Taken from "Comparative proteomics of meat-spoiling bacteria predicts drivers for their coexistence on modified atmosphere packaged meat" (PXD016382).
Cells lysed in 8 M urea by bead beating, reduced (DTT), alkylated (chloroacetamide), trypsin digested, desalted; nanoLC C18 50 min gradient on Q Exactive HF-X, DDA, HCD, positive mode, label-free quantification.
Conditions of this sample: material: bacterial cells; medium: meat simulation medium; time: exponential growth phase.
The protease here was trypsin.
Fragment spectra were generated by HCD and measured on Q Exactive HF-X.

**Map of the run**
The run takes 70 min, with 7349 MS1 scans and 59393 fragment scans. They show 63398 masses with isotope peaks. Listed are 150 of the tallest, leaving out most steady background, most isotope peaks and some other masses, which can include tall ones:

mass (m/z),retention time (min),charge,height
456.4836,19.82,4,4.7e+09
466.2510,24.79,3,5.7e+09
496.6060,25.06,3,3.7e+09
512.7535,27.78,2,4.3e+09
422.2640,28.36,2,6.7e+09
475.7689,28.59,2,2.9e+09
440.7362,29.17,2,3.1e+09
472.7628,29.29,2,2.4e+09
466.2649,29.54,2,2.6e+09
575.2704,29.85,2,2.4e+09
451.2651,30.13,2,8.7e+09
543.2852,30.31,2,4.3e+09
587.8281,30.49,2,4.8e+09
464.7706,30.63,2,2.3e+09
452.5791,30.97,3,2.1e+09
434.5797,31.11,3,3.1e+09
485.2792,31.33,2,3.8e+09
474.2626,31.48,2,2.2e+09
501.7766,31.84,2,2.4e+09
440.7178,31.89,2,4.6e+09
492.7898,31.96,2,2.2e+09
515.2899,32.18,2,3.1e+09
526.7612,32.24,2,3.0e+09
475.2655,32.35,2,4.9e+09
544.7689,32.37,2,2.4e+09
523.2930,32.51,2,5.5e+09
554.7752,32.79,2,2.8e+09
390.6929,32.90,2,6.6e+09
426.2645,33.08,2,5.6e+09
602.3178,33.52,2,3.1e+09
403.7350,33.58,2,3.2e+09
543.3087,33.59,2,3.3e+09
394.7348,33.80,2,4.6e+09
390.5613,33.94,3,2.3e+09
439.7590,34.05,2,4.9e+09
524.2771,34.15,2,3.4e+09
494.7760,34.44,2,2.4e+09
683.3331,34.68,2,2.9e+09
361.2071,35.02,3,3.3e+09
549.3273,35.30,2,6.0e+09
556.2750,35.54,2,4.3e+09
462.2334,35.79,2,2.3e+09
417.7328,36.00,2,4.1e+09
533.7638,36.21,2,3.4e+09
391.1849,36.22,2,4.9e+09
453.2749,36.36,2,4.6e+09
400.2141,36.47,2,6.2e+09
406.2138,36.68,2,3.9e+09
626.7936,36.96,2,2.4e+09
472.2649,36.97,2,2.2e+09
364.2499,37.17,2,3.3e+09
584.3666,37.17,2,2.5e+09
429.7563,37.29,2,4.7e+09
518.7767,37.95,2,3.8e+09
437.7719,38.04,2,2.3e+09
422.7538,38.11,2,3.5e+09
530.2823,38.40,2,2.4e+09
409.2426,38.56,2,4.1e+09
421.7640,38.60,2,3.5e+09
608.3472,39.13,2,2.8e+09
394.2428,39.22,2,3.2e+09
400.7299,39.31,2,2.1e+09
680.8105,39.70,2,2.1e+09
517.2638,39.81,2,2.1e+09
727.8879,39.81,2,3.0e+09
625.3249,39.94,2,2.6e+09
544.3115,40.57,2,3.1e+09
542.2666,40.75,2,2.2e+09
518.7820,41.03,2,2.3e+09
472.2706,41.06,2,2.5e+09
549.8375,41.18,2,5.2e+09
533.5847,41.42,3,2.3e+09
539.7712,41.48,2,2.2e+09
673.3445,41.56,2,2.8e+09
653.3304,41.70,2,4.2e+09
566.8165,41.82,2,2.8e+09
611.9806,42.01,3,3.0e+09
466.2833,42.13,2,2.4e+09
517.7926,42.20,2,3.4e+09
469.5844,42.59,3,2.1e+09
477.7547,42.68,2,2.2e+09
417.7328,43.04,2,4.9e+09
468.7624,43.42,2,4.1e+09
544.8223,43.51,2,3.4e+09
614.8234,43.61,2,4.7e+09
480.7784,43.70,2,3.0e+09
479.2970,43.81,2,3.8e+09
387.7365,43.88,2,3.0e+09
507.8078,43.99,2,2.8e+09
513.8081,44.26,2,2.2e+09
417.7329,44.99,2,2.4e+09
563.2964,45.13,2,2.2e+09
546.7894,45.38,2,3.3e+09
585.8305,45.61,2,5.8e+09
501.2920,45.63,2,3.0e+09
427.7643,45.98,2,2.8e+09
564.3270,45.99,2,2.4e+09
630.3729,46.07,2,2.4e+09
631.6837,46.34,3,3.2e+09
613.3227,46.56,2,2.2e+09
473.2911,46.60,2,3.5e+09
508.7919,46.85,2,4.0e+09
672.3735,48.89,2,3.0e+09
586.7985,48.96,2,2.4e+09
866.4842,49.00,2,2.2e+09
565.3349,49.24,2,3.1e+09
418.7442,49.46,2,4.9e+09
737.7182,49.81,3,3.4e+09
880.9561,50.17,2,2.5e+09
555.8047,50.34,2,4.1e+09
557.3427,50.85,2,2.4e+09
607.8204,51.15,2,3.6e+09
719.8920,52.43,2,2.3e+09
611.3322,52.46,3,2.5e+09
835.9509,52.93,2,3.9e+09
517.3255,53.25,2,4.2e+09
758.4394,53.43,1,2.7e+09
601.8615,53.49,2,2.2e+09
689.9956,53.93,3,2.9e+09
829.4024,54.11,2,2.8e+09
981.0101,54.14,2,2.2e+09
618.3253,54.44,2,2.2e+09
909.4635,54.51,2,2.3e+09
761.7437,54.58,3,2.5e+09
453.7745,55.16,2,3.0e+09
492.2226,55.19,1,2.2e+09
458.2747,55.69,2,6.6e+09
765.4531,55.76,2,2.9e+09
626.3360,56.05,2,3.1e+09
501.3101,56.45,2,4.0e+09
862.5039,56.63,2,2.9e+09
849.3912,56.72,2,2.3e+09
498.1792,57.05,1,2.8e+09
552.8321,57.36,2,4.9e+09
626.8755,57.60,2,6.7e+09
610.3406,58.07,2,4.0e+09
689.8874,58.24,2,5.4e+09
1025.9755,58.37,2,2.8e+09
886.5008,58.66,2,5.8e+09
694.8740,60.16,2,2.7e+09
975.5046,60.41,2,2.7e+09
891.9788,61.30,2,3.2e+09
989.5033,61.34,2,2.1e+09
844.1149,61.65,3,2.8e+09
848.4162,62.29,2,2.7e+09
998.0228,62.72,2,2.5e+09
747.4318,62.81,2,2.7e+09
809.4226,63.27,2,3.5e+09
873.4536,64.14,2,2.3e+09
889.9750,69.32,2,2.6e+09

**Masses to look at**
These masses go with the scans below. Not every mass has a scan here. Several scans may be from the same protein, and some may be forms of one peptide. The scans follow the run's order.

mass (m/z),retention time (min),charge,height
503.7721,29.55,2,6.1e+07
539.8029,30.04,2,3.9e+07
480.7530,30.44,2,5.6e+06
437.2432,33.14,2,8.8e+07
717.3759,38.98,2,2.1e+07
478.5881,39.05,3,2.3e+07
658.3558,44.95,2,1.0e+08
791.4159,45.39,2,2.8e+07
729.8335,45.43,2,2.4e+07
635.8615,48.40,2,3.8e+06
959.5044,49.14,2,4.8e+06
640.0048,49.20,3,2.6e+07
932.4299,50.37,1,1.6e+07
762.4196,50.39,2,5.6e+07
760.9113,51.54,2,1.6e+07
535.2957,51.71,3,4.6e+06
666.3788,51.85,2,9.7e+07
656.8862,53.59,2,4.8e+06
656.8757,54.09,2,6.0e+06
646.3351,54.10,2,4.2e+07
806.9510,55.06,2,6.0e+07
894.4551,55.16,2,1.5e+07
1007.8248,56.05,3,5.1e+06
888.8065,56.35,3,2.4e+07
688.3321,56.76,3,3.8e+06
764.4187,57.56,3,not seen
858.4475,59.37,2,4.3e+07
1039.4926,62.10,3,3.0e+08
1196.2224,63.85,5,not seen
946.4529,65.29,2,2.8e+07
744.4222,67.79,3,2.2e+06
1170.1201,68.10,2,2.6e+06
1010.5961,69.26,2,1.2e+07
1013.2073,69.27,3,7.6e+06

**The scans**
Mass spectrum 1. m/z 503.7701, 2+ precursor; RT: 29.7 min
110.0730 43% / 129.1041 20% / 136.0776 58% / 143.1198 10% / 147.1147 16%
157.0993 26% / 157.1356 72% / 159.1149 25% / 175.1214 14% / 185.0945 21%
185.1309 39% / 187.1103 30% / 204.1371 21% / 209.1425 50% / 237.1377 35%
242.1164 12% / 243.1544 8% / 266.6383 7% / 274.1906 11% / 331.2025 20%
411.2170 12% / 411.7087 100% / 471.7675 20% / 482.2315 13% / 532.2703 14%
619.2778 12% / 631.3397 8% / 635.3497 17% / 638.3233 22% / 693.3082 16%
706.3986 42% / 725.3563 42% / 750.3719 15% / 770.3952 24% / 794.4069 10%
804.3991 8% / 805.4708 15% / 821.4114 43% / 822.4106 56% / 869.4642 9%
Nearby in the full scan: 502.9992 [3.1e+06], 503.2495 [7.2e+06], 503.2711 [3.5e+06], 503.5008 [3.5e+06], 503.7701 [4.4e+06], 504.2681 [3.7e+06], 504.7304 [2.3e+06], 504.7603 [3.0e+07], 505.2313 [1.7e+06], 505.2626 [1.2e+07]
Ions assigned:
175.1214: y(1)
770.3952: y(6)
869.4642: y(7)
237.1377: b(2)
635.3497: y(5)-CH4SO
209.1425: a(2)
110.0730: Imm-H
136.0776: Imm-Y
Leading candidate: HVAM[Oxidation]YLTR
Conf.: 55%

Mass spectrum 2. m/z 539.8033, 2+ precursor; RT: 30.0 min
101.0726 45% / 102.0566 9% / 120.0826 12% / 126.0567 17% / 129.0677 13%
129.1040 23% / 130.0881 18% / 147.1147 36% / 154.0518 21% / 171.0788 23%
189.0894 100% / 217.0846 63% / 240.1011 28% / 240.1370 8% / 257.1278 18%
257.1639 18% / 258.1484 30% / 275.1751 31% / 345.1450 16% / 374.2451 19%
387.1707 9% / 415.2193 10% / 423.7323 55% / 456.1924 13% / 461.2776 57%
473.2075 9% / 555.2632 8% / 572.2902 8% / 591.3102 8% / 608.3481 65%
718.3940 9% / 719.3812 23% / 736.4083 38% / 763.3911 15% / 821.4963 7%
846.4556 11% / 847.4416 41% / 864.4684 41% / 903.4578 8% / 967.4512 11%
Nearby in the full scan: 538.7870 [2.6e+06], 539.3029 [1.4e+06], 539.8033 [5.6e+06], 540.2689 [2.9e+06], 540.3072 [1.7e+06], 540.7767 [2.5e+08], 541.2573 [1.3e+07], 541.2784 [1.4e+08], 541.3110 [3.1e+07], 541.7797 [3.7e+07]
Ions assigned:
147.1147: y(1)
821.4963: y(8)
129.0677: b(2)
130.0881: y(1)-NH3
240.1011: b(3)-H2O
101.0726: a(2)
120.0826: Imm-F
Leading candidate: AGEGATAVFKK
Conf.: 35%

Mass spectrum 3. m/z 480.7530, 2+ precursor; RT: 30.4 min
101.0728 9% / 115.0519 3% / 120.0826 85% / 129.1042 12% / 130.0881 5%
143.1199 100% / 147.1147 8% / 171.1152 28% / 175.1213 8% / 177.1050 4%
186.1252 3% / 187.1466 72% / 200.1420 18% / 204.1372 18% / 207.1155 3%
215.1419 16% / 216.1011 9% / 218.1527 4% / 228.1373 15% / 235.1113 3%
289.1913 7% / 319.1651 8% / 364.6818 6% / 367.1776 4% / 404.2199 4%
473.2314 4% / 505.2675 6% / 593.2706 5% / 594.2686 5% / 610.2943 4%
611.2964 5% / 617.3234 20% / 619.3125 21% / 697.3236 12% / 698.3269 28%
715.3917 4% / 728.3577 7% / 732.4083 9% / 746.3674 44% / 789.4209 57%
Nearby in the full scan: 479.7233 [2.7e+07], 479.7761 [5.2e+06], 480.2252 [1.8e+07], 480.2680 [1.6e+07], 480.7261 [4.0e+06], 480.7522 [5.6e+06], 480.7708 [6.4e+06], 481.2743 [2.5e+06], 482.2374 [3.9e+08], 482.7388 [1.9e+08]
Ions assigned:
175.1213: y(1)
617.3234: y(5)
746.3674: y(6)
215.1419: b(2)
728.3577: y(6)-H2O
364.6818: y(6)-H2O++
187.1466: a(2)
120.0826: Imm-F
Leading candidate: TLEGTFHR
Conf.: 90%

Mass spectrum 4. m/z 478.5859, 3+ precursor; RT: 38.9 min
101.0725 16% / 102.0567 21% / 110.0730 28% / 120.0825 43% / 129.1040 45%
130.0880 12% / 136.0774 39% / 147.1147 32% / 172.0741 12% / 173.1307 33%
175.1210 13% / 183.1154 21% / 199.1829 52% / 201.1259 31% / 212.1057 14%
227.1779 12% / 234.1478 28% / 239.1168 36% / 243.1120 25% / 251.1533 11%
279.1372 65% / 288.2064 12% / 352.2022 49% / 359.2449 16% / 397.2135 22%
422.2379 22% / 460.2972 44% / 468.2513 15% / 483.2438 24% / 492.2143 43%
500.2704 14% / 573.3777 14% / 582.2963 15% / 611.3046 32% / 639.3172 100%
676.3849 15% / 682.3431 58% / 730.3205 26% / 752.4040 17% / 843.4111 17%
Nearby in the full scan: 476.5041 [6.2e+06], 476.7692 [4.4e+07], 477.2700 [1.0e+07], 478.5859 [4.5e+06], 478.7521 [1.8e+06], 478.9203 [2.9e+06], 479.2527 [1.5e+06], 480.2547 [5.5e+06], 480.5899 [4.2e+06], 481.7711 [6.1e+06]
Ions assigned:
147.1147: y(1)
234.1478: y(2)
397.2135: y(3)
468.2513: y(4)
582.2963: y(5)
639.3172: y(6)
752.4040: y(7)
239.1168: b(2)
352.2022: b(3)
483.2438: b(4)
611.3046: b(5)
682.3431: b(6)
129.1040: y(1)-H2O
130.0880: y(1)-NH3
172.0741: internal GN
243.1120: internal GNA
251.1533: internal HL
101.0725: Imm-Q
110.0730: Imm-H
136.0774: Imm-Y
Leading candidate: THLMQAIGNAYSK
Conf.: 99%

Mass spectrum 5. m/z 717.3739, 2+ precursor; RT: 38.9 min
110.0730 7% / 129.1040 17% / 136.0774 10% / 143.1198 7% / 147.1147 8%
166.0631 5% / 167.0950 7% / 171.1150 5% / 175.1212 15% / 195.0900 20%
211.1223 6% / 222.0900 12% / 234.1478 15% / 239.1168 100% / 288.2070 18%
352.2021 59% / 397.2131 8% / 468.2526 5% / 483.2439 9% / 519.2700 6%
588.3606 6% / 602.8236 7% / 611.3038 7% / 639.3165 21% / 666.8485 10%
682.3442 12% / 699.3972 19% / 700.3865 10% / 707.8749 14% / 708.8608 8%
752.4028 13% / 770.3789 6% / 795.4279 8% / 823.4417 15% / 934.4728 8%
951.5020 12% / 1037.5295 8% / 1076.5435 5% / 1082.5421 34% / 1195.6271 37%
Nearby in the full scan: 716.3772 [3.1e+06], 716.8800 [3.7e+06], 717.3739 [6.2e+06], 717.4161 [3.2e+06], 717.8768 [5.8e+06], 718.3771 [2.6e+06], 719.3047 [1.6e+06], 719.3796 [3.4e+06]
The same neutral mass as scan 4, at another charge and at about the same time. Shared peaks include that scan's b(5), b(6), y(1), y(2), y(3), y(4), y(6) and y(7).
Ions assigned:
147.1147: y(1)
234.1478: y(2)
397.2131: y(3)
468.2526: y(4)
639.3165: y(6)
752.4028: y(7)
823.4417: y(8)
951.5020: y(9)
1082.5421: y(10)
1195.6271: y(11)
666.8485: y(12)++
239.1168: b(2)
352.2021: b(3)
483.2439: b(4)
611.3038: b(5)
682.3442: b(6)
795.4279: b(7)
1037.5295: b(10)
519.2700: b(10)++
129.1040: y(1)-H2O
934.4728: y(9)-NH3
211.1223: a(2)
708.8608: prec-NH3++
143.1198: internal IG-CO
171.1150: internal IG
110.0730: Imm-H
136.0774: Imm-Y
Leading candidate: THLMQAIGNAYSK
Conf.: 99%

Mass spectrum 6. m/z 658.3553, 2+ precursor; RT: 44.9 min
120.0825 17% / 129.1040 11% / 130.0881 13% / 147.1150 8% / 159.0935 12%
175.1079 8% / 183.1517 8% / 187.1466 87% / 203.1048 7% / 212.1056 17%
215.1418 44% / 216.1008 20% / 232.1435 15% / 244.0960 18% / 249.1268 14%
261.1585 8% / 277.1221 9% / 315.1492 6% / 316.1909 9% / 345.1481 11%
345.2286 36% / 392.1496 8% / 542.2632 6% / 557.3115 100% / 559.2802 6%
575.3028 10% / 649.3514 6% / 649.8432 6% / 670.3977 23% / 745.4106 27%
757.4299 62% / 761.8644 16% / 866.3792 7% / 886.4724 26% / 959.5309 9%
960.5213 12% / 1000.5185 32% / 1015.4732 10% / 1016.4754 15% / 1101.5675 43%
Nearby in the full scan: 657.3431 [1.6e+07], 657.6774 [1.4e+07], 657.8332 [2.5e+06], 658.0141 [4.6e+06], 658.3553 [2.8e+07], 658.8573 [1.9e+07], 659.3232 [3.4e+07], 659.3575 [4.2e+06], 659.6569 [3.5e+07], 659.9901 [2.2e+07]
Ions assigned:
232.1435: y(2)
345.2286: y(3)
557.3115: y(5)
670.3977: y(6)
757.4299: y(7)
886.4724: y(8)
1000.5185: y(9)
1101.5675: y(10)
215.1418: b(2)
316.1909: b(3)
559.2802: b(5)
187.1466: a(2)
649.3514: prec-H2O++
649.8432: prec-NH3++
216.1008: internal TN
244.0960: internal NE
Leading candidate: TLTNESLPDIGR
Conf.: 99%

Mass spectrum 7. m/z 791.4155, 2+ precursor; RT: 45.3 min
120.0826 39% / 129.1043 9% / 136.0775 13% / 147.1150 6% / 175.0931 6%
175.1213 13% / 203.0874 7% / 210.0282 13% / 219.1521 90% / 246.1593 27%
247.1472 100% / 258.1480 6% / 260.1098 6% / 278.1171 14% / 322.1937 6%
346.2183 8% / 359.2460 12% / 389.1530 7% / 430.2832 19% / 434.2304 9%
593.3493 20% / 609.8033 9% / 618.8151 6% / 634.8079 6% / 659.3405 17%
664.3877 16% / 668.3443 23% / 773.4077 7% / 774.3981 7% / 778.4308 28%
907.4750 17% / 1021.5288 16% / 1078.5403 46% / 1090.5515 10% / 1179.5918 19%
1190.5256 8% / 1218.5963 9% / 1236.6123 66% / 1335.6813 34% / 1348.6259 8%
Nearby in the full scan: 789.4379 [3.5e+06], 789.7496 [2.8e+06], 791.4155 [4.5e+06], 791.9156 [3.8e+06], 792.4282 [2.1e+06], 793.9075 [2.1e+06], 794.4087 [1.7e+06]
Ions assigned:
175.1213: y(1)
246.1593: y(2)
359.2460: y(3)
430.2832: y(4)
593.3493: y(5)
664.3877: y(6)
778.4308: y(7)
907.4750: y(8)
1021.5288: y(9)
1078.5403: y(10)
1179.5918: y(11)
1236.6123: y(12)
618.8151: y(12)++
1335.6813: y(13)
668.3443: y(13)++
247.1472: b(2)
346.2183: b(3)
1218.5963: y(12)-H2O
609.8033: y(12)-H2O++
659.3405: y(13)-H2O++
219.1521: a(2)
258.1480: internal VGT
120.0826: Imm-F
136.0775: Imm-Y
Leading candidate: FVVGTGNENAYAIAR
Conf.: 99%

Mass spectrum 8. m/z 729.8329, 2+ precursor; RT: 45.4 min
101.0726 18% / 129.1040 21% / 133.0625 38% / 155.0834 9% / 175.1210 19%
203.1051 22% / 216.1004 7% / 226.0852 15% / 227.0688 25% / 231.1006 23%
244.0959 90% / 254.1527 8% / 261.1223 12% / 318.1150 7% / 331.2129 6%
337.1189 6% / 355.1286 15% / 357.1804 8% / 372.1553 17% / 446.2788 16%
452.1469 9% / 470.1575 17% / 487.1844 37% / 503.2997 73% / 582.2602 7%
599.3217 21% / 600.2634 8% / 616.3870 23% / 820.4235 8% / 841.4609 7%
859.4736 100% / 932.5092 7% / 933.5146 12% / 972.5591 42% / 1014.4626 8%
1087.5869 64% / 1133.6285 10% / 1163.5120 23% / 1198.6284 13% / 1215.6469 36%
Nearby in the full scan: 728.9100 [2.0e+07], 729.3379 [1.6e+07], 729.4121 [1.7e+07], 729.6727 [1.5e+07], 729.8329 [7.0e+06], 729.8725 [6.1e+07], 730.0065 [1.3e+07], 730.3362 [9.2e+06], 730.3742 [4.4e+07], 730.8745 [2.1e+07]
Ions assigned:
1014.4626: y(8)
129.1040: y(1)-H2O
Leading candidate: ESDLNENFTFDK
Conf.: 60%

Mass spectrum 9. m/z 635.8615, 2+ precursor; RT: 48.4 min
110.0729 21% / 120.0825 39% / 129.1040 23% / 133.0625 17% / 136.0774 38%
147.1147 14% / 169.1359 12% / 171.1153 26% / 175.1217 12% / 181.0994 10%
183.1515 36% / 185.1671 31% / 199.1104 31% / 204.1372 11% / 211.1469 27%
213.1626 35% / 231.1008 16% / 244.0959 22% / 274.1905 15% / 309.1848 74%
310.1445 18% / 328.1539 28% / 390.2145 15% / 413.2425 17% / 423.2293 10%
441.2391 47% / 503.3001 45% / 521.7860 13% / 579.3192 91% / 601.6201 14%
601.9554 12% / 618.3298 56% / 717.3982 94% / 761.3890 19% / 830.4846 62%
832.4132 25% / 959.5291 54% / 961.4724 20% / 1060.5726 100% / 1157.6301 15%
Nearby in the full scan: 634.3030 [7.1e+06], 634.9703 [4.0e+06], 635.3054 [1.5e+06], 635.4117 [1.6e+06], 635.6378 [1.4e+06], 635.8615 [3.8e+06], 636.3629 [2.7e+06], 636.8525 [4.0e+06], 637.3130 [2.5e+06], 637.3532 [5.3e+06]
Ions assigned:
175.1217: y(1)
390.2145: y(3)
503.3001: y(4)
618.3298: y(5)
717.3982: y(6)
830.4846: y(7)
959.5291: y(8)
1060.5726: y(9)
1157.6301: y(10)
579.3192: y(10)++
211.1469: b(2)
441.2391: b(4)
521.7860: y(9)-H2O++
423.2293: b(4)-H2O
183.1515: a(2)
413.2425: a(4)
171.1153: internal PT-CO
181.0994: internal PT-H2O
185.1671: internal IV-CO
199.1104: internal PT
213.1626: internal IV
231.1008: internal TE
310.1445: internal PTE-H2O
328.1539: internal PTE
Leading candidate: LPTEIVDLQSR
Conf.: 99%

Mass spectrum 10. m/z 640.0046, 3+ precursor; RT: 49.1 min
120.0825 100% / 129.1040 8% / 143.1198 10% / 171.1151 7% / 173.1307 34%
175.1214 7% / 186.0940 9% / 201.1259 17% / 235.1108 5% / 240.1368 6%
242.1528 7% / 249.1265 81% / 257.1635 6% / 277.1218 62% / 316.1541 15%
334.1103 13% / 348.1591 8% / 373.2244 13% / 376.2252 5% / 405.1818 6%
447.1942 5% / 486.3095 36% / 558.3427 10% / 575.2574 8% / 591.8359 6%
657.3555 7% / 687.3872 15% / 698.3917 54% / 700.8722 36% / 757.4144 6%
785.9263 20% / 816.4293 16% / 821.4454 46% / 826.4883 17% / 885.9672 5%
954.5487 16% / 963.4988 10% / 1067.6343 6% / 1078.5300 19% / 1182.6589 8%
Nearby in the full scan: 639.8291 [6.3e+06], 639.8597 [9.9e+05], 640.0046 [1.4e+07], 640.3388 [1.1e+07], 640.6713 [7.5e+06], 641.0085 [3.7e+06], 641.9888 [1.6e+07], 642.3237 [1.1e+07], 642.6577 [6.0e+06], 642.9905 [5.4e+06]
Ions assigned:
175.1214: y(1)
373.2244: y(3)
486.3095: y(4)
698.3917: y(6)
826.4883: y(7)
954.5487: y(8)
1067.6343: y(9)
1182.6589: y(10)
591.8359: y(10)++
657.3555: y(11)++
700.8722: y(12)++
757.4144: y(13)++
785.9263: y(14)++
821.4454: y(15)++
885.9672: y(16)++
277.1218: b(2)
348.1591: b(3)
405.1818: b(4)
249.1265: a(2)
143.1198: internal GI-CO
171.1151: internal GI
173.1307: internal IS-CO
201.1259: internal IS
242.1528: internal IQ
257.1635: internal QK
334.1103: internal SMD
447.1942: internal ISMD
120.0825: Imm-F
Leading candidate: FEAGISMDIQKPDLPTR
Conf.: 99%

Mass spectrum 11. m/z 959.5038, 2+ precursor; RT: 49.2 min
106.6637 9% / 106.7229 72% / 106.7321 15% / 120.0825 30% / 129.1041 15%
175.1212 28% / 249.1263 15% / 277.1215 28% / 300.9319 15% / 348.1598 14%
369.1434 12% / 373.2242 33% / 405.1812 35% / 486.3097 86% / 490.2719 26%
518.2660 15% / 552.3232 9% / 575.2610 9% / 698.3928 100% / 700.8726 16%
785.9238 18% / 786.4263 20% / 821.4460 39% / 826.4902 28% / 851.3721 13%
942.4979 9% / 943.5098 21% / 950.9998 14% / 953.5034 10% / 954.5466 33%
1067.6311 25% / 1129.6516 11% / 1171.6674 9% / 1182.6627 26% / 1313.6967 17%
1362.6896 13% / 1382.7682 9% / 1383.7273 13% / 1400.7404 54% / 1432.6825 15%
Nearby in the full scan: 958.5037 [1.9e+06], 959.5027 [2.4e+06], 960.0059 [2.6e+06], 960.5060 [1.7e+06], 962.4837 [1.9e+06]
Same neutral mass as scan 10, in a different charge state and at about the same time. The peaks in common include that scan's y(6), y(7), y(8), y(9), y(10), y(12)++, y(14)++ and y(15)++.
Ions assigned:
175.1212: y(1)
373.2242: y(3)
486.3097: y(4)
698.3928: y(6)
826.4902: y(7)
954.5466: y(8)
1067.6311: y(9)
1182.6627: y(10)
1313.6967: y(11)
1400.7404: y(12)
700.8726: y(12)++
785.9238: y(14)++
821.4460: y(15)++
277.1215: b(2)
348.1598: b(3)
405.1812: b(4)
518.2660: b(5)
851.3721: b(8)
249.1263: a(2)
490.2719: a(5)
120.0825: Imm-F
786.4263: y(14)++ 13C
Leading candidate: FEAGISMDIQKPDLPTR
Conf.: 99%

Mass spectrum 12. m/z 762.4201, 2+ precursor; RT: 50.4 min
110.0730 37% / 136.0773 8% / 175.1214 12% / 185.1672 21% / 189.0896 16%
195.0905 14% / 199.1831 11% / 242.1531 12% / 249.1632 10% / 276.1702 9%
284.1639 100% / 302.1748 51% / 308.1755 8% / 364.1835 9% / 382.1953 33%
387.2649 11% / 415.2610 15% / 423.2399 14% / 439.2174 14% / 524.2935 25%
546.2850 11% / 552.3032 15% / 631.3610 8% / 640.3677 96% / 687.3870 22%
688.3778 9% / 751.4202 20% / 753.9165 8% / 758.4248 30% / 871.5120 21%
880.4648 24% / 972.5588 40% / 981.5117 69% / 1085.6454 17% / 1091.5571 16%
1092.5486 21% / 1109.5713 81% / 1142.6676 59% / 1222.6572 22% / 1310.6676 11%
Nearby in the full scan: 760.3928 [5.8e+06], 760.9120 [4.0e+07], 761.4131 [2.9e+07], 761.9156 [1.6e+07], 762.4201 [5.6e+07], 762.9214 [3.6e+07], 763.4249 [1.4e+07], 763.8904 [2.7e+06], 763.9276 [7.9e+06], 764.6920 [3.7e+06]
Ions assigned:
175.1214: y(1)
276.1702: y(2)
423.2399: y(3)
524.2935: y(4)
751.4202: y(6)
880.4648: y(7)
981.5117: y(8)
1109.5713: y(9)
1222.6572: y(10)
189.0896: b(2)
302.1748: b(3)
415.2610: b(4)
1091.5571: y(9)-H2O
1092.5486: y(9)-NH3
546.2850: y(9)-H2O++
284.1639: b(3)-H2O
387.2649: a(4)
242.1531: internal IQ
Leading candidate: STLIQTENLTFTR
Conf.: 99%
Apparently also in the isolation window: LMHGLTLAGVELNR [z=2] - b(3) 382.1953, b(4) 439.2174, b(5) 552.3032, y(6) 687.3870, y(7) 758.4248, y(8) 871.5120, y(9) 972.5588, y(10) 1085.6454, y(11) 1142.6676

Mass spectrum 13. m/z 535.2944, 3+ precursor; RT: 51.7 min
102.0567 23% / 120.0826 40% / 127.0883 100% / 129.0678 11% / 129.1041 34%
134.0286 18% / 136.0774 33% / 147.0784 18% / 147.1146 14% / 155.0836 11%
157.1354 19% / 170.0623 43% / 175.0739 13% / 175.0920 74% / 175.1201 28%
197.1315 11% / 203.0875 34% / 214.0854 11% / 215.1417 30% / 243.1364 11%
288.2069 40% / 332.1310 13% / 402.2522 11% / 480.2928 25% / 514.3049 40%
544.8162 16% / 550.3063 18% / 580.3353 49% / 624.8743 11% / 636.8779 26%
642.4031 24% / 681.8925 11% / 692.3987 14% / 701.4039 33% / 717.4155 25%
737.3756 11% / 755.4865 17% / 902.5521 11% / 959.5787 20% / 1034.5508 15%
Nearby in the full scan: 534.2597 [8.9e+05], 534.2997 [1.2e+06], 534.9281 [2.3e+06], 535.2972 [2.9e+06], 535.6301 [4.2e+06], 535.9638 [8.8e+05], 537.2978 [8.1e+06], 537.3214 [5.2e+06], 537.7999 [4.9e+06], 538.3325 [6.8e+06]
Ions assigned:
175.1201: y(1)
288.2069: y(2)
514.3049: y(4)
642.4031: y(5)
755.4865: y(6)
902.5521: y(7)
959.5787: y(8)
480.2928: y(8)++
544.8162: y(9)++
580.3353: y(10)++
636.8779: y(11)++
701.4039: y(12)++
203.0875: b(2)
332.1310: b(3)
692.3987: y(12)-H2O++
175.0920: a(2)
215.1417: internal EI-CO
243.1364: internal EI
102.0567: Imm-E
120.0826: Imm-F
Leading candidate: AMEIAEGFIKPELR
Conf.: 99%

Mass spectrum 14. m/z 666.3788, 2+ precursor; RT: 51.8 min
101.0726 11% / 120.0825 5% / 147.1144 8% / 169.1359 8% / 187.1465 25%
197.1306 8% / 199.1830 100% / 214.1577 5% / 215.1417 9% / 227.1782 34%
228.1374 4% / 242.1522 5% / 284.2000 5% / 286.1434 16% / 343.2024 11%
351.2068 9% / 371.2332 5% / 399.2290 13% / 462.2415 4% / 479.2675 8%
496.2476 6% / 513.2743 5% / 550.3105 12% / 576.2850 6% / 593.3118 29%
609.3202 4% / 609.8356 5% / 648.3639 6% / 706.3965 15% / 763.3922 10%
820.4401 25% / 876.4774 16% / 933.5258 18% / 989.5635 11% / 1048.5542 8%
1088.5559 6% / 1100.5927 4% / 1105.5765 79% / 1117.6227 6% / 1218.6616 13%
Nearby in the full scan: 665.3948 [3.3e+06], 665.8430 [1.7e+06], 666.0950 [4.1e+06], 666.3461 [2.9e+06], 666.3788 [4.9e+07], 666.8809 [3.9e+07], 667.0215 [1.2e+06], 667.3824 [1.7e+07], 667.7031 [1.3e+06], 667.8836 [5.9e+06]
Ions assigned:
147.1144: y(1)
351.2068: y(3)
479.2675: y(4)
593.3118: y(5)
706.3965: y(6)
820.4401: y(7)
933.5258: y(8)
1048.5542: y(9)
1105.5765: y(10)
1218.6616: y(11)
609.8356: y(11)++
227.1782: b(2)
284.2000: b(3)
399.2290: b(4)
462.2415: y(4)-NH3
576.2850: y(5)-NH3
1088.5559: y(10)-NH3
199.1830: a(2)
371.2332: a(4)
228.1374: internal LN
286.1434: internal LGD
101.0726: Imm-Q
120.0825: Imm-F
Leading candidate: ILGDLNINQGFK
Conf.: 99%
Apparently also in the isolation window: TLQILDSTLAEK [z=2] - b(2) 215.1417, b(3) 343.2024, y(6) 648.3639, y(7) 763.3922, y(8) 876.4774, y(9) 989.5635, y(10) 1117.6227

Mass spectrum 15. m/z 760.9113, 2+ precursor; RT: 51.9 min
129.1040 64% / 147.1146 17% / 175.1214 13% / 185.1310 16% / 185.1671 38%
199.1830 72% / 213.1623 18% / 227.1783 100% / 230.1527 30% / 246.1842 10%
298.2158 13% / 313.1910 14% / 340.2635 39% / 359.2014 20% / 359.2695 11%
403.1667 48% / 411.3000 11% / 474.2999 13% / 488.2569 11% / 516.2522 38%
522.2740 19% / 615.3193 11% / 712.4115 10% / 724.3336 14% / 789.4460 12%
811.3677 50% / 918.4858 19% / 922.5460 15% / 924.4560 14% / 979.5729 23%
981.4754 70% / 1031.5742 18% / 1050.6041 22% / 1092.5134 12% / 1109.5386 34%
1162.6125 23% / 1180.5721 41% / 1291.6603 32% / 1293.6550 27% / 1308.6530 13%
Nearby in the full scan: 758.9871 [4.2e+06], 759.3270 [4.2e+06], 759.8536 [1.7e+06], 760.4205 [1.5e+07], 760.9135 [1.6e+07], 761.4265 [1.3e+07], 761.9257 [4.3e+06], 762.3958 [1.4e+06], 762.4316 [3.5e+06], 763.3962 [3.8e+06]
Ions assigned:
147.1146: y(1)
789.4460: y(7)
918.4858: y(8)
1031.5742: y(9)
1162.6125: y(10)
1291.6603: y(11)
230.1527: b(2)
129.1040: y(1)-H2O
Leading candidate: TKEMLEALTDEIK
Conf.: 90%
Apparently also in the isolation window: IILAQGISSDAFER [z=2] - y(1) 175.1214, b(2) 227.1783, b(3) 340.2635, b(4) 411.3000, y(4) 522.2740, y(6) 724.3336, y(7) 811.3677, y(8) 924.4560, y(9) 981.4754, y(10) 1109.5386, y(11) 1180.5721, y(12) 1293.6550

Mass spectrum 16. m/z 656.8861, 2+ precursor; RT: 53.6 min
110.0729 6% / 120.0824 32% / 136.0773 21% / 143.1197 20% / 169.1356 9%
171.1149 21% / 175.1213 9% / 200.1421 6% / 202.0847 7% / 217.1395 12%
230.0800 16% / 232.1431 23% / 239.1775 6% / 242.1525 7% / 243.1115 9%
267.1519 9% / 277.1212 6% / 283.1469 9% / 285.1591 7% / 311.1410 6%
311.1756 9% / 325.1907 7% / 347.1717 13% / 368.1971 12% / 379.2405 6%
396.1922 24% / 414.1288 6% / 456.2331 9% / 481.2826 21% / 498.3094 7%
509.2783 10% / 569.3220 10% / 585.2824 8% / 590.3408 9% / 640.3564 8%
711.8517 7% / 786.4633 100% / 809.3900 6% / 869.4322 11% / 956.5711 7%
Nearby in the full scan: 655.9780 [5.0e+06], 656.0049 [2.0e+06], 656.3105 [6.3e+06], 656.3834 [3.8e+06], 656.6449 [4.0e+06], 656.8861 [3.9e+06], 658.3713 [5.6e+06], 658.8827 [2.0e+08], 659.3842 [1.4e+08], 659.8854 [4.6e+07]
Ions assigned:
590.3408: y(6)
786.4633: y(8)
956.5711: y(10)
171.1149: b(2)
242.1525: b(3)
200.1421: y(2)-H2O
396.1922: b(5)-NH3
509.2783: b(6)-NH3
143.1197: a(2)
243.1115: internal ANG
285.1591: internal NGI
325.1907: internal PVGA
456.2331: internal PVGAM
569.3220: internal PVGAML
Leading candidate: GLANGIPVGAMLAK isolated at M+1
Conf.: 85%

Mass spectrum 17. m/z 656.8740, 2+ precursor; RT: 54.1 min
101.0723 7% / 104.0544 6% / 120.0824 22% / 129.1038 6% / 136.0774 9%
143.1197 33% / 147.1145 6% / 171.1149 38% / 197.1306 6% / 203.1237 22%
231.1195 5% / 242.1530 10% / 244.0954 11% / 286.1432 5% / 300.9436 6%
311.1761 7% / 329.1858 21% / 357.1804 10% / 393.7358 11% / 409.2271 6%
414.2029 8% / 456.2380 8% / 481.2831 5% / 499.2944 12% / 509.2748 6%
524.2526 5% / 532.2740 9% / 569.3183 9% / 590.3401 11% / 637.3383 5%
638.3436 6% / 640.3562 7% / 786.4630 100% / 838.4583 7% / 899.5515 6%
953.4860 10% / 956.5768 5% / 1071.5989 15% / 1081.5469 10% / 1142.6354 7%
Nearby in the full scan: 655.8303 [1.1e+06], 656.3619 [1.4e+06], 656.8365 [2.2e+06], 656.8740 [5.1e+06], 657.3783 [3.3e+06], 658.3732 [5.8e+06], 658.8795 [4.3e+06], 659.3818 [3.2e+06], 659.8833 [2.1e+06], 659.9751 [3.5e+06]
Ions assigned:
147.1145: y(1)
590.3401: y(6)
786.4630: y(8)
393.7358: y(8)++
899.5515: y(9)
956.5768: y(10)
1071.5989: y(11)
1142.6354: y(12)
171.1149: b(2)
242.1530: b(3)
357.1804: b(4)
414.2029: b(5)
129.1038: y(1)-H2O
509.2748: b(6)-H2O
143.1197: a(2)
329.1858: a(4)
197.1306: internal PV
244.0954: internal AN[Deamidated]G
286.1432: internal N[Deamidated]GI
569.3183: internal PVGAML
104.0544: Imm-M
Leading candidate: GLAN[Deamidated]GIPVGAMLAK
Conf.: 99%

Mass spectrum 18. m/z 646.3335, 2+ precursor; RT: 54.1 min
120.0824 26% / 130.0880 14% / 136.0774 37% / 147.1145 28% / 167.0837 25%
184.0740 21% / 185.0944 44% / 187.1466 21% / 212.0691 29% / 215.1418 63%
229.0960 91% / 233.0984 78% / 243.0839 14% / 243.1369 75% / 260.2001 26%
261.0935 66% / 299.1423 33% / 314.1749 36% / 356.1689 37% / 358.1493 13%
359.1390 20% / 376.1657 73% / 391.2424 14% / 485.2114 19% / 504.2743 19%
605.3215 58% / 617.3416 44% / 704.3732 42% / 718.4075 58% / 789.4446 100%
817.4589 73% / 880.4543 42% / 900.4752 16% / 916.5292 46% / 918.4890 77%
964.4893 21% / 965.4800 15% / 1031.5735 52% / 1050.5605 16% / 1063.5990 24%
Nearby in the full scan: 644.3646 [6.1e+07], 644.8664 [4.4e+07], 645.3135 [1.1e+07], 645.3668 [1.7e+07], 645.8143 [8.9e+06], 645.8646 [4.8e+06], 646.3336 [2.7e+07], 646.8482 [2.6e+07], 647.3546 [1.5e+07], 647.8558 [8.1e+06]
Relative to scan 15, this peptide measures about 229.16 Da lighter. The peaks in common include scan 15's y(1), y(7), y(8) and y(9).
Ions assigned:
147.1145: y(1)
260.2001: y(2)
504.2743: y(4)
605.3215: y(5)
718.4075: y(6)
789.4446: y(7)
918.4890: y(8)
1031.5735: y(9)
261.0935: b(2)
130.0880: y(1)-NH3
900.4752: y(8)-H2O
243.0839: b(2)-H2O
356.1689: b(3)-H2O
485.2114: b(4)-H2O
233.0984: a(2)
187.1466: internal LT-CO
215.1418: internal LT
243.1369: internal LE
314.1749: internal LEA
Leading candidate: EMLEALTDEIK
Conf.: 99%

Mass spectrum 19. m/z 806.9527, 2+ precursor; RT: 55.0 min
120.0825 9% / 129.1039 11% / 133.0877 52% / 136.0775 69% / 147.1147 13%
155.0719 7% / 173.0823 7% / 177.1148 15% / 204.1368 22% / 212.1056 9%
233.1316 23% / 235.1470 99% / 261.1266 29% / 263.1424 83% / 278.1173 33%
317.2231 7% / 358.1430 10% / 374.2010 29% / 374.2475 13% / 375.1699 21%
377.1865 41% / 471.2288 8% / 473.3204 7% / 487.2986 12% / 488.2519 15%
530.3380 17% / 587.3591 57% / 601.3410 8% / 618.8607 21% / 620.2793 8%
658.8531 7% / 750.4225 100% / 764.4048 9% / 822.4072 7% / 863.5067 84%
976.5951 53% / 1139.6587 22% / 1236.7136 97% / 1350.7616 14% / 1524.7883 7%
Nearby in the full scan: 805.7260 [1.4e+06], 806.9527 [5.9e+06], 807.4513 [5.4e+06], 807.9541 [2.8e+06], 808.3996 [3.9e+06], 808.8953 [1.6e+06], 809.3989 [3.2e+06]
Ions assigned:
147.1147: y(1)
204.1368: y(2)
317.2231: y(3)
374.2475: y(4)
530.3380: y(6)
587.3591: y(7)
750.4225: y(8)
863.5067: y(9)
976.5951: y(10)
1139.6587: y(11)
1236.7136: y(12)
618.8607: y(12)++
1350.7616: y(13)
263.1424: b(2)
377.1865: b(3)
129.1039: y(1)-H2O
620.2793: b(5)-NH3
235.1470: a(2)
212.1056: internal NP
233.1316: internal PY-CO
261.1266: internal PY
278.1173: internal YN
375.1699: internal YNP
487.2986: internal PYLI
136.0775: Imm-Y
Leading candidate: VYNPYLIYGGVGLGK
Conf.: 99%

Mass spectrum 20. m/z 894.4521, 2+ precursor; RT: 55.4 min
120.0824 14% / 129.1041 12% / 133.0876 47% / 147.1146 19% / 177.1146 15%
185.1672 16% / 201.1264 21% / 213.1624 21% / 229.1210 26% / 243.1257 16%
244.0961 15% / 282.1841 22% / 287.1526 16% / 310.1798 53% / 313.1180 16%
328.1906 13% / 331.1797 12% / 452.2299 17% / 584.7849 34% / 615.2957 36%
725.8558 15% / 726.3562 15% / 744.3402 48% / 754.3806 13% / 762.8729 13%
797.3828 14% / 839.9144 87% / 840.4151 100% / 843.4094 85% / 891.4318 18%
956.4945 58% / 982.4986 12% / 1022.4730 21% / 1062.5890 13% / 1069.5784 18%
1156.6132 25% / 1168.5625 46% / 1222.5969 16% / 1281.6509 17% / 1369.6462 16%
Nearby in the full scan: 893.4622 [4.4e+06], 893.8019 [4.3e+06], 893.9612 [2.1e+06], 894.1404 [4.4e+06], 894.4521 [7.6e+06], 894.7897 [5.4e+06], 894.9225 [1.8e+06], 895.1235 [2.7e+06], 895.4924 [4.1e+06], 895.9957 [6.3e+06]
Ions assigned: no ion series assigned
Leading candidate: unassigned

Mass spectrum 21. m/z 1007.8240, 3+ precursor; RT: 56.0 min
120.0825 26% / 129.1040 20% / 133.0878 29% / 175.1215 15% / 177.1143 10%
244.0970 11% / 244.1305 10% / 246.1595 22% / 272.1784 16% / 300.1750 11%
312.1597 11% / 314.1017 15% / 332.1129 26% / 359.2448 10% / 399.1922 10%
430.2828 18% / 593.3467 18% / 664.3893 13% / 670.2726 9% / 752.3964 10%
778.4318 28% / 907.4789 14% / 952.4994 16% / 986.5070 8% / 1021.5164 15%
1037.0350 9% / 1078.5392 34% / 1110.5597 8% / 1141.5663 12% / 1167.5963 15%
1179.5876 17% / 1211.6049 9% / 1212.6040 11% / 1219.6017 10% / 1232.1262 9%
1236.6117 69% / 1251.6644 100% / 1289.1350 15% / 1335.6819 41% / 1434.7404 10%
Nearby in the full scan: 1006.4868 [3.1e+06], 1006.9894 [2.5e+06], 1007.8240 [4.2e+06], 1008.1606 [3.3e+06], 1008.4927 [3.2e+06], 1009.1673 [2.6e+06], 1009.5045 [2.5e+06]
Against scan 7, this peptide measures about 1439.63 Da heavier. Shared peaks include scan 7's y(6), y(7), y(8), y(9), y(10), y(11), y(12) and y(13).
Ions assigned:
175.1215: y(1)
246.1595: y(2)
359.2448: y(3)
430.2828: y(4)
593.3467: y(5)
664.3893: y(6)
778.4318: y(7)
907.4789: y(8)
1021.5164: y(9)
1078.5392: y(10)
1179.5876: y(11)
1236.6117: y(12)
1335.6819: y(13)
1434.7404: y(14)
986.5070: y(18)++
1037.0350: y(19)++
1110.5597: y(20)++
1167.5963: y(21)++
1232.1262: y(22)++
1289.1350: y(23)++
332.1129: b(3)
314.1017: b(3)-H2O
670.2726: b(6)-H2O
244.0970: internal NE
244.1305: internal DK
120.0825: Imm-F
Leading candidate: ESDLNENFTFDKFVVGTGNENAYAIAR
Conf.: 99%

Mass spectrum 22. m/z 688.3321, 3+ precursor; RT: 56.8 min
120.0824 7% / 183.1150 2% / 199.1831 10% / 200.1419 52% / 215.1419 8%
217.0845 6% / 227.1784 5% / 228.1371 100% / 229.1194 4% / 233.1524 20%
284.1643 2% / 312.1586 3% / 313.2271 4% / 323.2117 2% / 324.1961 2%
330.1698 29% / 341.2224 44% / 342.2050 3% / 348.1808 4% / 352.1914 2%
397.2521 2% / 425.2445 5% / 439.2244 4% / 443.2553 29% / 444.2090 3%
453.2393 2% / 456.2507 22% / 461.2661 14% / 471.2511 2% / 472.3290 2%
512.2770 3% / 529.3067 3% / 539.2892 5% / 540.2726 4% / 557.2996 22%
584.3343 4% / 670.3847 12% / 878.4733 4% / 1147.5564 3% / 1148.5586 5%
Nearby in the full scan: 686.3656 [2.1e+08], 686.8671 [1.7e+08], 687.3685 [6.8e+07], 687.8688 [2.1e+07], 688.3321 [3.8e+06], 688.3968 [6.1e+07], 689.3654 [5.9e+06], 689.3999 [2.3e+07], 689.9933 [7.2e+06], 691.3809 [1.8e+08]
Ions assigned:
878.4733: y(8)
120.0824: Imm-F
Leading candidate: FAFEHYNFEPDIFTSAK
Conf.: 60%

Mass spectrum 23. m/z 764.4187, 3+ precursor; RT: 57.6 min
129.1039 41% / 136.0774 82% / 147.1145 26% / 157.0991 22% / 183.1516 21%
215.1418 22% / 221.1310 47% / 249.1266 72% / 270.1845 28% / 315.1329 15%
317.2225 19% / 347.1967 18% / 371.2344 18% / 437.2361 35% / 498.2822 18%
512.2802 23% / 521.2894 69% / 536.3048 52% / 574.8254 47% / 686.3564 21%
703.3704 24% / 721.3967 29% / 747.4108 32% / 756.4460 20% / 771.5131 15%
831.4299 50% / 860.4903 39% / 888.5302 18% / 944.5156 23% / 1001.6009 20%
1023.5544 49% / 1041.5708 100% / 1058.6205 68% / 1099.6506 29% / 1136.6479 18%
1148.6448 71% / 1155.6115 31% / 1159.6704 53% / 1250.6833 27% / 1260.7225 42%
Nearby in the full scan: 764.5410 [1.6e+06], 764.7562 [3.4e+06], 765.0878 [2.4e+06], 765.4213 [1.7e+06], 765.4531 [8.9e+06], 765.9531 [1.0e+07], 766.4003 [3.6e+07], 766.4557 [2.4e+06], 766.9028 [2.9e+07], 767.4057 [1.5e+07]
Ions assigned:
147.1145: y(1)
347.1967: y(3)
703.3704: y(6)
831.4299: y(7)
944.5156: y(8)
1041.5708: y(9)
521.2894: y(9)++
1155.6115: y(10)
437.2361: b(3)
536.3048: b(4)
860.4903: b(7)
1023.5544: b(8)
512.2802: b(8)++
1136.6479: b(9)
1250.6833: b(10)
129.1039: y(1)-H2O
136.0774: Imm-Y
Leading candidate: IWHVPNLYLNPLQEQVAEK
Conf.: 99%

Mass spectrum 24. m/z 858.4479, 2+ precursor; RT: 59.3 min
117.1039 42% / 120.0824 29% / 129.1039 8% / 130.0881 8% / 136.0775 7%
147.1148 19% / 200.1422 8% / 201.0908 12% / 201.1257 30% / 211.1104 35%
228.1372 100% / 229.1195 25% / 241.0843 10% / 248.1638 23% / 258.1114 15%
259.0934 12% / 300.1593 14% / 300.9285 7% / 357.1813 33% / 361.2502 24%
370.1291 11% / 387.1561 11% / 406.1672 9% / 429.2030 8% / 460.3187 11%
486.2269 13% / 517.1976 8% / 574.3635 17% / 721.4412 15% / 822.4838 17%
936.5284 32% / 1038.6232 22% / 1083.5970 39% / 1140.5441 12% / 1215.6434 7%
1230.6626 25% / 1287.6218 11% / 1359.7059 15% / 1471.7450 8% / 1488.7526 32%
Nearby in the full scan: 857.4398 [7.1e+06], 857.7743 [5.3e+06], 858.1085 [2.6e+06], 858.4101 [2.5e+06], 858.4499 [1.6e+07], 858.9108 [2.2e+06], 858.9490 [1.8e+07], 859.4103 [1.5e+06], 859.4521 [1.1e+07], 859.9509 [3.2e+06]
Ions assigned:
147.1148: y(1)
248.1638: y(2)
361.2502: y(3)
460.3187: y(4)
574.3635: y(5)
822.4838: y(7)
936.5284: y(8)
1083.5970: y(9)
1230.6626: y(10)
1359.7059: y(11)
1488.7526: y(12)
228.1372: b(2)
357.1813: b(3)
486.2269: b(4)
129.1039: y(1)-H2O
130.0881: y(1)-NH3
211.1104: b(2)-NH3
200.1422: a(2)
241.0843: internal EE-H2O
258.1114: internal QE
259.0934: internal EE
387.1561: internal QEE
406.1672: internal EEF
120.0824: Imm-F
Leading candidate: VQEEFFNTFNVLTK
Conf.: 99%

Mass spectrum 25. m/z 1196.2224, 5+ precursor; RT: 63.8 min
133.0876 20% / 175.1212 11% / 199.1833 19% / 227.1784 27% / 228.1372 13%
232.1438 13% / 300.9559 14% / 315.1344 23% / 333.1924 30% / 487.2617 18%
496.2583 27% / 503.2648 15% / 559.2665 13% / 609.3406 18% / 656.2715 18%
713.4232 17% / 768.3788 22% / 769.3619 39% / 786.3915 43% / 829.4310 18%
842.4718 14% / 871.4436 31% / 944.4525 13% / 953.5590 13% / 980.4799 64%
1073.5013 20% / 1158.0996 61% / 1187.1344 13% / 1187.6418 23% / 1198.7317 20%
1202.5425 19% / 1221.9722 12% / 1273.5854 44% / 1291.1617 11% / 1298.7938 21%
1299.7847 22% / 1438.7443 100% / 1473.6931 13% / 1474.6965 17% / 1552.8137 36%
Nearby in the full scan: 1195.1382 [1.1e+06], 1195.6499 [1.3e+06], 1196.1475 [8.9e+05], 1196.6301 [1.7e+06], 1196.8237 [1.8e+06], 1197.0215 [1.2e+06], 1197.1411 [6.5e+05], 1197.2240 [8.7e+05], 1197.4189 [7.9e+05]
Ions assigned: no ion series assigned
Leading candidate: unknown

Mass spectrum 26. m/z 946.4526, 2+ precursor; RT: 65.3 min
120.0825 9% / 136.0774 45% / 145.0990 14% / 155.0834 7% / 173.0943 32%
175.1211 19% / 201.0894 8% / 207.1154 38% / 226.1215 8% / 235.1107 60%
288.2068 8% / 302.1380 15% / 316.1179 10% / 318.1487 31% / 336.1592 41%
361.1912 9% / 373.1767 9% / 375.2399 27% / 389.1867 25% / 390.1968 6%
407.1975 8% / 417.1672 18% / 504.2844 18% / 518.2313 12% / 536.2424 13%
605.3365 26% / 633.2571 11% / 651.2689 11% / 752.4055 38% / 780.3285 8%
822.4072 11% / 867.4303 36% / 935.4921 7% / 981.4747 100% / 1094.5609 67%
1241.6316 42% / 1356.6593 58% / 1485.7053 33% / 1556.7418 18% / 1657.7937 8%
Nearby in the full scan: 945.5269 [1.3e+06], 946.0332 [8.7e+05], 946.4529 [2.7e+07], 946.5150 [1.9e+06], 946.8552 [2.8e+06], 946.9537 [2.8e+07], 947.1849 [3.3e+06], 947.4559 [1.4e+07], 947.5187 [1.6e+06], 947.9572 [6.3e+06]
Ions assigned:
175.1211: y(1)
288.2068: y(2)
375.2399: y(3)
504.2844: y(4)
605.3365: y(5)
752.4055: y(6)
867.4303: y(7)
981.4747: y(8)
1094.5609: y(9)
1241.6316: y(10)
1356.6593: y(11)
1485.7053: y(12)
1556.7418: y(13)
1657.7937: y(14)
235.1107: b(2)
336.1592: b(3)
407.1975: b(4)
536.2424: b(5)
651.2689: b(6)
318.1487: b(3)-H2O
389.1867: b(4)-H2O
518.2313: b(5)-H2O
633.2571: b(6)-H2O
780.3285: b(7)-H2O
207.1154: a(2)
145.0990: internal AT-CO
155.0834: internal AT-H2O
173.0943: internal AT
201.0894: internal AE
302.1380: internal TAE
316.1179: internal AED
373.1767: internal ATAE
417.1672: internal TAED
120.0825: Imm-F
136.0774: Imm-Y
Leading candidate: YATAEDFLNDFTESLR
Conf.: 99%

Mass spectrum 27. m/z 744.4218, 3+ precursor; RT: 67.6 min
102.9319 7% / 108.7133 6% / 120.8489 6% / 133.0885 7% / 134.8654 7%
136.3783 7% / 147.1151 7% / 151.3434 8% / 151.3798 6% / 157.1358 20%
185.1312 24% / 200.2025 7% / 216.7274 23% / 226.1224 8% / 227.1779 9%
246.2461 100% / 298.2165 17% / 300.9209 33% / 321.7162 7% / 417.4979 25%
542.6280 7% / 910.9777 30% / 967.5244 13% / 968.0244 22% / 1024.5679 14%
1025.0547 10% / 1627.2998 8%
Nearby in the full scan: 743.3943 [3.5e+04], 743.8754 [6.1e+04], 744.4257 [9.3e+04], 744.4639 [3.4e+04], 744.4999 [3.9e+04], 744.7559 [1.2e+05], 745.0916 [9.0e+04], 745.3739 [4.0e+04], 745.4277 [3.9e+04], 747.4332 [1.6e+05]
Ions assigned: no ion series assigned
Leading candidate: unknown

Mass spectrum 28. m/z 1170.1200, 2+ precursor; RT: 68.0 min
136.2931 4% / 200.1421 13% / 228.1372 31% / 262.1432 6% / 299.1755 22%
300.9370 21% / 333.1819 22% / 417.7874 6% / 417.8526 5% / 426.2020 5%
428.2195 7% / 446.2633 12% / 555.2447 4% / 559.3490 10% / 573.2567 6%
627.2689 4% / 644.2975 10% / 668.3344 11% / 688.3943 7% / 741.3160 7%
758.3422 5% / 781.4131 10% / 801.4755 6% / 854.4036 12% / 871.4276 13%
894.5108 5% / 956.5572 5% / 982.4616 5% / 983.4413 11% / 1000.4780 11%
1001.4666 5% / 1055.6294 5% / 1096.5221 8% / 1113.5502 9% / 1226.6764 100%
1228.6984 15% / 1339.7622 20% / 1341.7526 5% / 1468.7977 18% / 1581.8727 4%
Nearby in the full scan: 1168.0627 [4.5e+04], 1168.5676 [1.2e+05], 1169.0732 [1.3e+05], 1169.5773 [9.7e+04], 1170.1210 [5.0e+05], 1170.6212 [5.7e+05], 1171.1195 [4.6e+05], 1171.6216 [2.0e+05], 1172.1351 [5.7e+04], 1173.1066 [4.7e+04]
Ions assigned:
262.1432: y(2)
333.1819: y(3)
446.2633: y(4)
559.3490: y(5)
688.3943: y(6)
801.4755: y(7)
1226.6764: y(11)
1339.7622: y(12)
1468.7977: y(13)
1581.8727: y(14)
228.1372: b(2)
299.1755: b(3)
428.2195: b(4)
644.2975: b(6)
758.3422: b(7)
871.4276: b(8)
1000.4780: b(9)
1113.5502: b(10)
627.2689: b(6)-NH3
741.3160: b(7)-NH3
854.4036: b(8)-NH3
982.4616: b(9)-H2O
983.4413: b(9)-NH3
1096.5221: b(10)-NH3
200.1421: a(2)
426.2020: internal PNDV
668.3344: internal PNDVLE
Leading candidate: NLAETDNLEIPNDVLELIADK
Conf.: 99%

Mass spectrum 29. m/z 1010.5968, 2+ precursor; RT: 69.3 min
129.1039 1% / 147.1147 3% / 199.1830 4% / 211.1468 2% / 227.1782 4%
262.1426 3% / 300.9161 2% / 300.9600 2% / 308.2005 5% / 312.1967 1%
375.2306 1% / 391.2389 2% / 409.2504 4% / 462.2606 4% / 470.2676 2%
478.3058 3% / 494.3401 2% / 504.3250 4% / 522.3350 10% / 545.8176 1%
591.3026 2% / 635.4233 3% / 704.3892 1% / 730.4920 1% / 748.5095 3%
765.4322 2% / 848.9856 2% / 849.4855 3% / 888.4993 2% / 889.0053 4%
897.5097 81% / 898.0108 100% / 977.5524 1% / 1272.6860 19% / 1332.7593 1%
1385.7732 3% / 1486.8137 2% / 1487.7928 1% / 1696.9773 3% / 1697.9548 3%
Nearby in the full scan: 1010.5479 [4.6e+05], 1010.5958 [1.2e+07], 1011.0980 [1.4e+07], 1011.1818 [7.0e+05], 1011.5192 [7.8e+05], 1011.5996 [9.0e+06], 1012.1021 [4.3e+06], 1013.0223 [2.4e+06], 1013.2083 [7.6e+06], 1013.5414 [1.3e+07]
Ions assigned:
147.1147: y(1)
262.1426: y(2)
375.2306: y(3)
462.2606: y(4)
591.3026: y(5)
704.3892: y(6)
1272.6860: y(11)
1385.7732: y(12)
1486.8137: y(13)
1696.9773: y(15)
848.9856: y(15)++
897.5097: y(16)++
227.1782: b(2)
635.4233: b(6)
748.5095: b(7)
129.1039: y(1)-H2O
888.4993: y(16)-H2O++
889.0053: y(16)-NH3++
730.4920: b(7)-H2O
199.1830: a(2)
211.1468: internal LP
308.2005: internal LPP
312.1967: internal PLT
409.2504: internal PPLT
522.3350: internal PPLTI
849.4855: y(15)++ 13C
898.0108: y(16)++ 13C
Leading candidate: LLPPLTIPTEQLLESLDK
Conf.: 99%

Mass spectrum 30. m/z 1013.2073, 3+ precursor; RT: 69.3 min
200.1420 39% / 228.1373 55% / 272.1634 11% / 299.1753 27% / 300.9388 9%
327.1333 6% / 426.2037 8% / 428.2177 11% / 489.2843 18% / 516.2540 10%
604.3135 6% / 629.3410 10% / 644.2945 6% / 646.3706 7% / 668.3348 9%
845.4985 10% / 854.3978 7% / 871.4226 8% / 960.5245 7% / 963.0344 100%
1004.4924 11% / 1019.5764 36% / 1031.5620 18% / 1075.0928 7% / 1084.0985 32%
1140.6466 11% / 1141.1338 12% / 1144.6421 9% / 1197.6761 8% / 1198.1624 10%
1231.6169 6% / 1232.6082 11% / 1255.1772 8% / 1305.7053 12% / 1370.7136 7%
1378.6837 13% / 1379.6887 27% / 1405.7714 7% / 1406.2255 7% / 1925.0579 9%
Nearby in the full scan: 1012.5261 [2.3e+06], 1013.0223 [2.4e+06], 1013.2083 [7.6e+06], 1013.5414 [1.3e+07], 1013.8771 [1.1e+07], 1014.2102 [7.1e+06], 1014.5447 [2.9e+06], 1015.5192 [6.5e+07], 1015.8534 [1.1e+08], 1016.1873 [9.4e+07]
Compared with scan 28, this peptide measures about 698.37 Da heavier. Shared peaks include scan 28's b(2), b(3), b(4), b(6) and b(8). Moved by the same mass: that scan's y(2) to 960.5245 (y(8) here), y(3) to 1031.5620 (y(9) here), y(4) to 1144.6421 (y(10) here), y(11) to 1925.0579 (y(17) here).
Ions assigned:
489.2843: y(4)
604.3135: y(5)
845.4985: y(7)
960.5245: y(8)
1031.5620: y(9)
1144.6421: y(10)
1925.0579: y(17)
963.0344: y(17)++
1019.5764: y(18)++
1084.0985: y(19)++
1140.6466: y(20)++
1255.1772: y(22)++
1305.7053: y(23)++
228.1373: b(2)
299.1753: b(3)
428.2177: b(4)
644.2945: b(6)
871.4226: b(8)
1075.0928: y(19)-H2O++
854.3978: b(8)-NH3
200.1420: a(2)
327.1333: internal PND
426.2037: internal PNDV
668.3348: internal PNDVLE
Leading candidate: NLAETDNLEIPNDVLELIADKIDSNIR
Conf.: 99%

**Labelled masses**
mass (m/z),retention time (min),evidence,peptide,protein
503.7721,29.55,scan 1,HVAM[Oxidation]YLTR (uncertain),"dnaA, if the peptide is right"
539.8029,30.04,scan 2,AGEGATAVFKK (only a guess),"dnaA, if the peptide is right"
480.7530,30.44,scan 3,TLEGTFHR,dnaA
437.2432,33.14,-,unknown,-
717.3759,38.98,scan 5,THLMQAIGNAYSK,dnaA
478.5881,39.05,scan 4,THLMQAIGNAYSK,dnaA
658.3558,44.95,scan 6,TLTNESLPDIGR,dnaA
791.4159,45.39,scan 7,FVVGTGNENAYAIAR,dnaA
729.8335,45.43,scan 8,ESDLNENFTFDK (uncertain),"dnaA, if the peptide is right"
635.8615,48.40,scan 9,LPTEIVDLQSR,dnaA
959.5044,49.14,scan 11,FEAGISMDIQKPDLPTR,dnaA
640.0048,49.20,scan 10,FEAGISMDIQKPDLPTR,dnaA
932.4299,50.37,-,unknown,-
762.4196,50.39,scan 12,STLIQTENLTFTR,dnaA
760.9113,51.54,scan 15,TKEMLEALTDEIK,dnaA
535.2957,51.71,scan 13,AMEIAEGFIKPELR,dnaA
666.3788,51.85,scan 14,ILGDLNINQGFK,dnaA
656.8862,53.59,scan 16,GLANGIPVGAMLAK isolated at M+1,Acetylornithine aminotransferase (A0ABP2B5F7)
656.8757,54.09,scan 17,GLAN[Deamidated]GIPVGAMLAK,Acetylornithine aminotransferase (A0ABP2B5F7)
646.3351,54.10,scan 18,EMLEALTDEIK,dnaA
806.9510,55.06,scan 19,VYNPYLIYGGVGLGK,dnaA
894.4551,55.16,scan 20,unknown,-
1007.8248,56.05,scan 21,ESDLNENFTFDKFVVGTGNENAYAIAR,dnaA
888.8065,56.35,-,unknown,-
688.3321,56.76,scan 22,FAFEHYNFEPDIFTSAK (uncertain),"Acetylornithine aminotransferase (A0ABP2B5F7), if the peptide is right"
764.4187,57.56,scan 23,IWHVPNLYLNPLQEQVAEK,Acetylornithine aminotransferase (A0ABP2B5F7)
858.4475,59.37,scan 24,VQEEFFNTFNVLTK,dnaA
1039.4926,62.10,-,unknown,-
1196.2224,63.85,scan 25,unknown,-
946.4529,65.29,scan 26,YATAEDFLNDFTESLR,dnaA
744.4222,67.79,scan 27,unknown,-
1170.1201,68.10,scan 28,NLAETDNLEIPNDVLELIADK,dnaA
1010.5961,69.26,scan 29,LLPPLTIPTEQLLESLDK,Acetylornithine aminotransferase (A0ABP2B5F7)
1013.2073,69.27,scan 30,NLAETDNLEIPNDVLELIADKIDSNIR,dnaA

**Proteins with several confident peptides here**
- Scans 3, 4, 5, 6, 7, 9, 10, 11, 12, 13, 14, 15, 18, 19, 21, 24, 26, 28 and 30: 17 peptides of Chromosomal replication initiator protein DnaA (dnaA, A0A9Q3SWS5). These scans cover residues 72-85, 93-132, 141-168, 177-192, 225-238, 250-260, 265-281, 287-321, 341-352, 395-406 and 433-445 of its 448 residues. Scans 1, 2 and 8 may belong here too.
- Scans 16, 17, 23 and 29: 3 peptides of Acetylornithine aminotransferase (C122C_1036, A0ABP2B5F7). These scans cover residues 60-78, 233-246 and 348-365 of its 373 residues. Scan 22 may belong here too.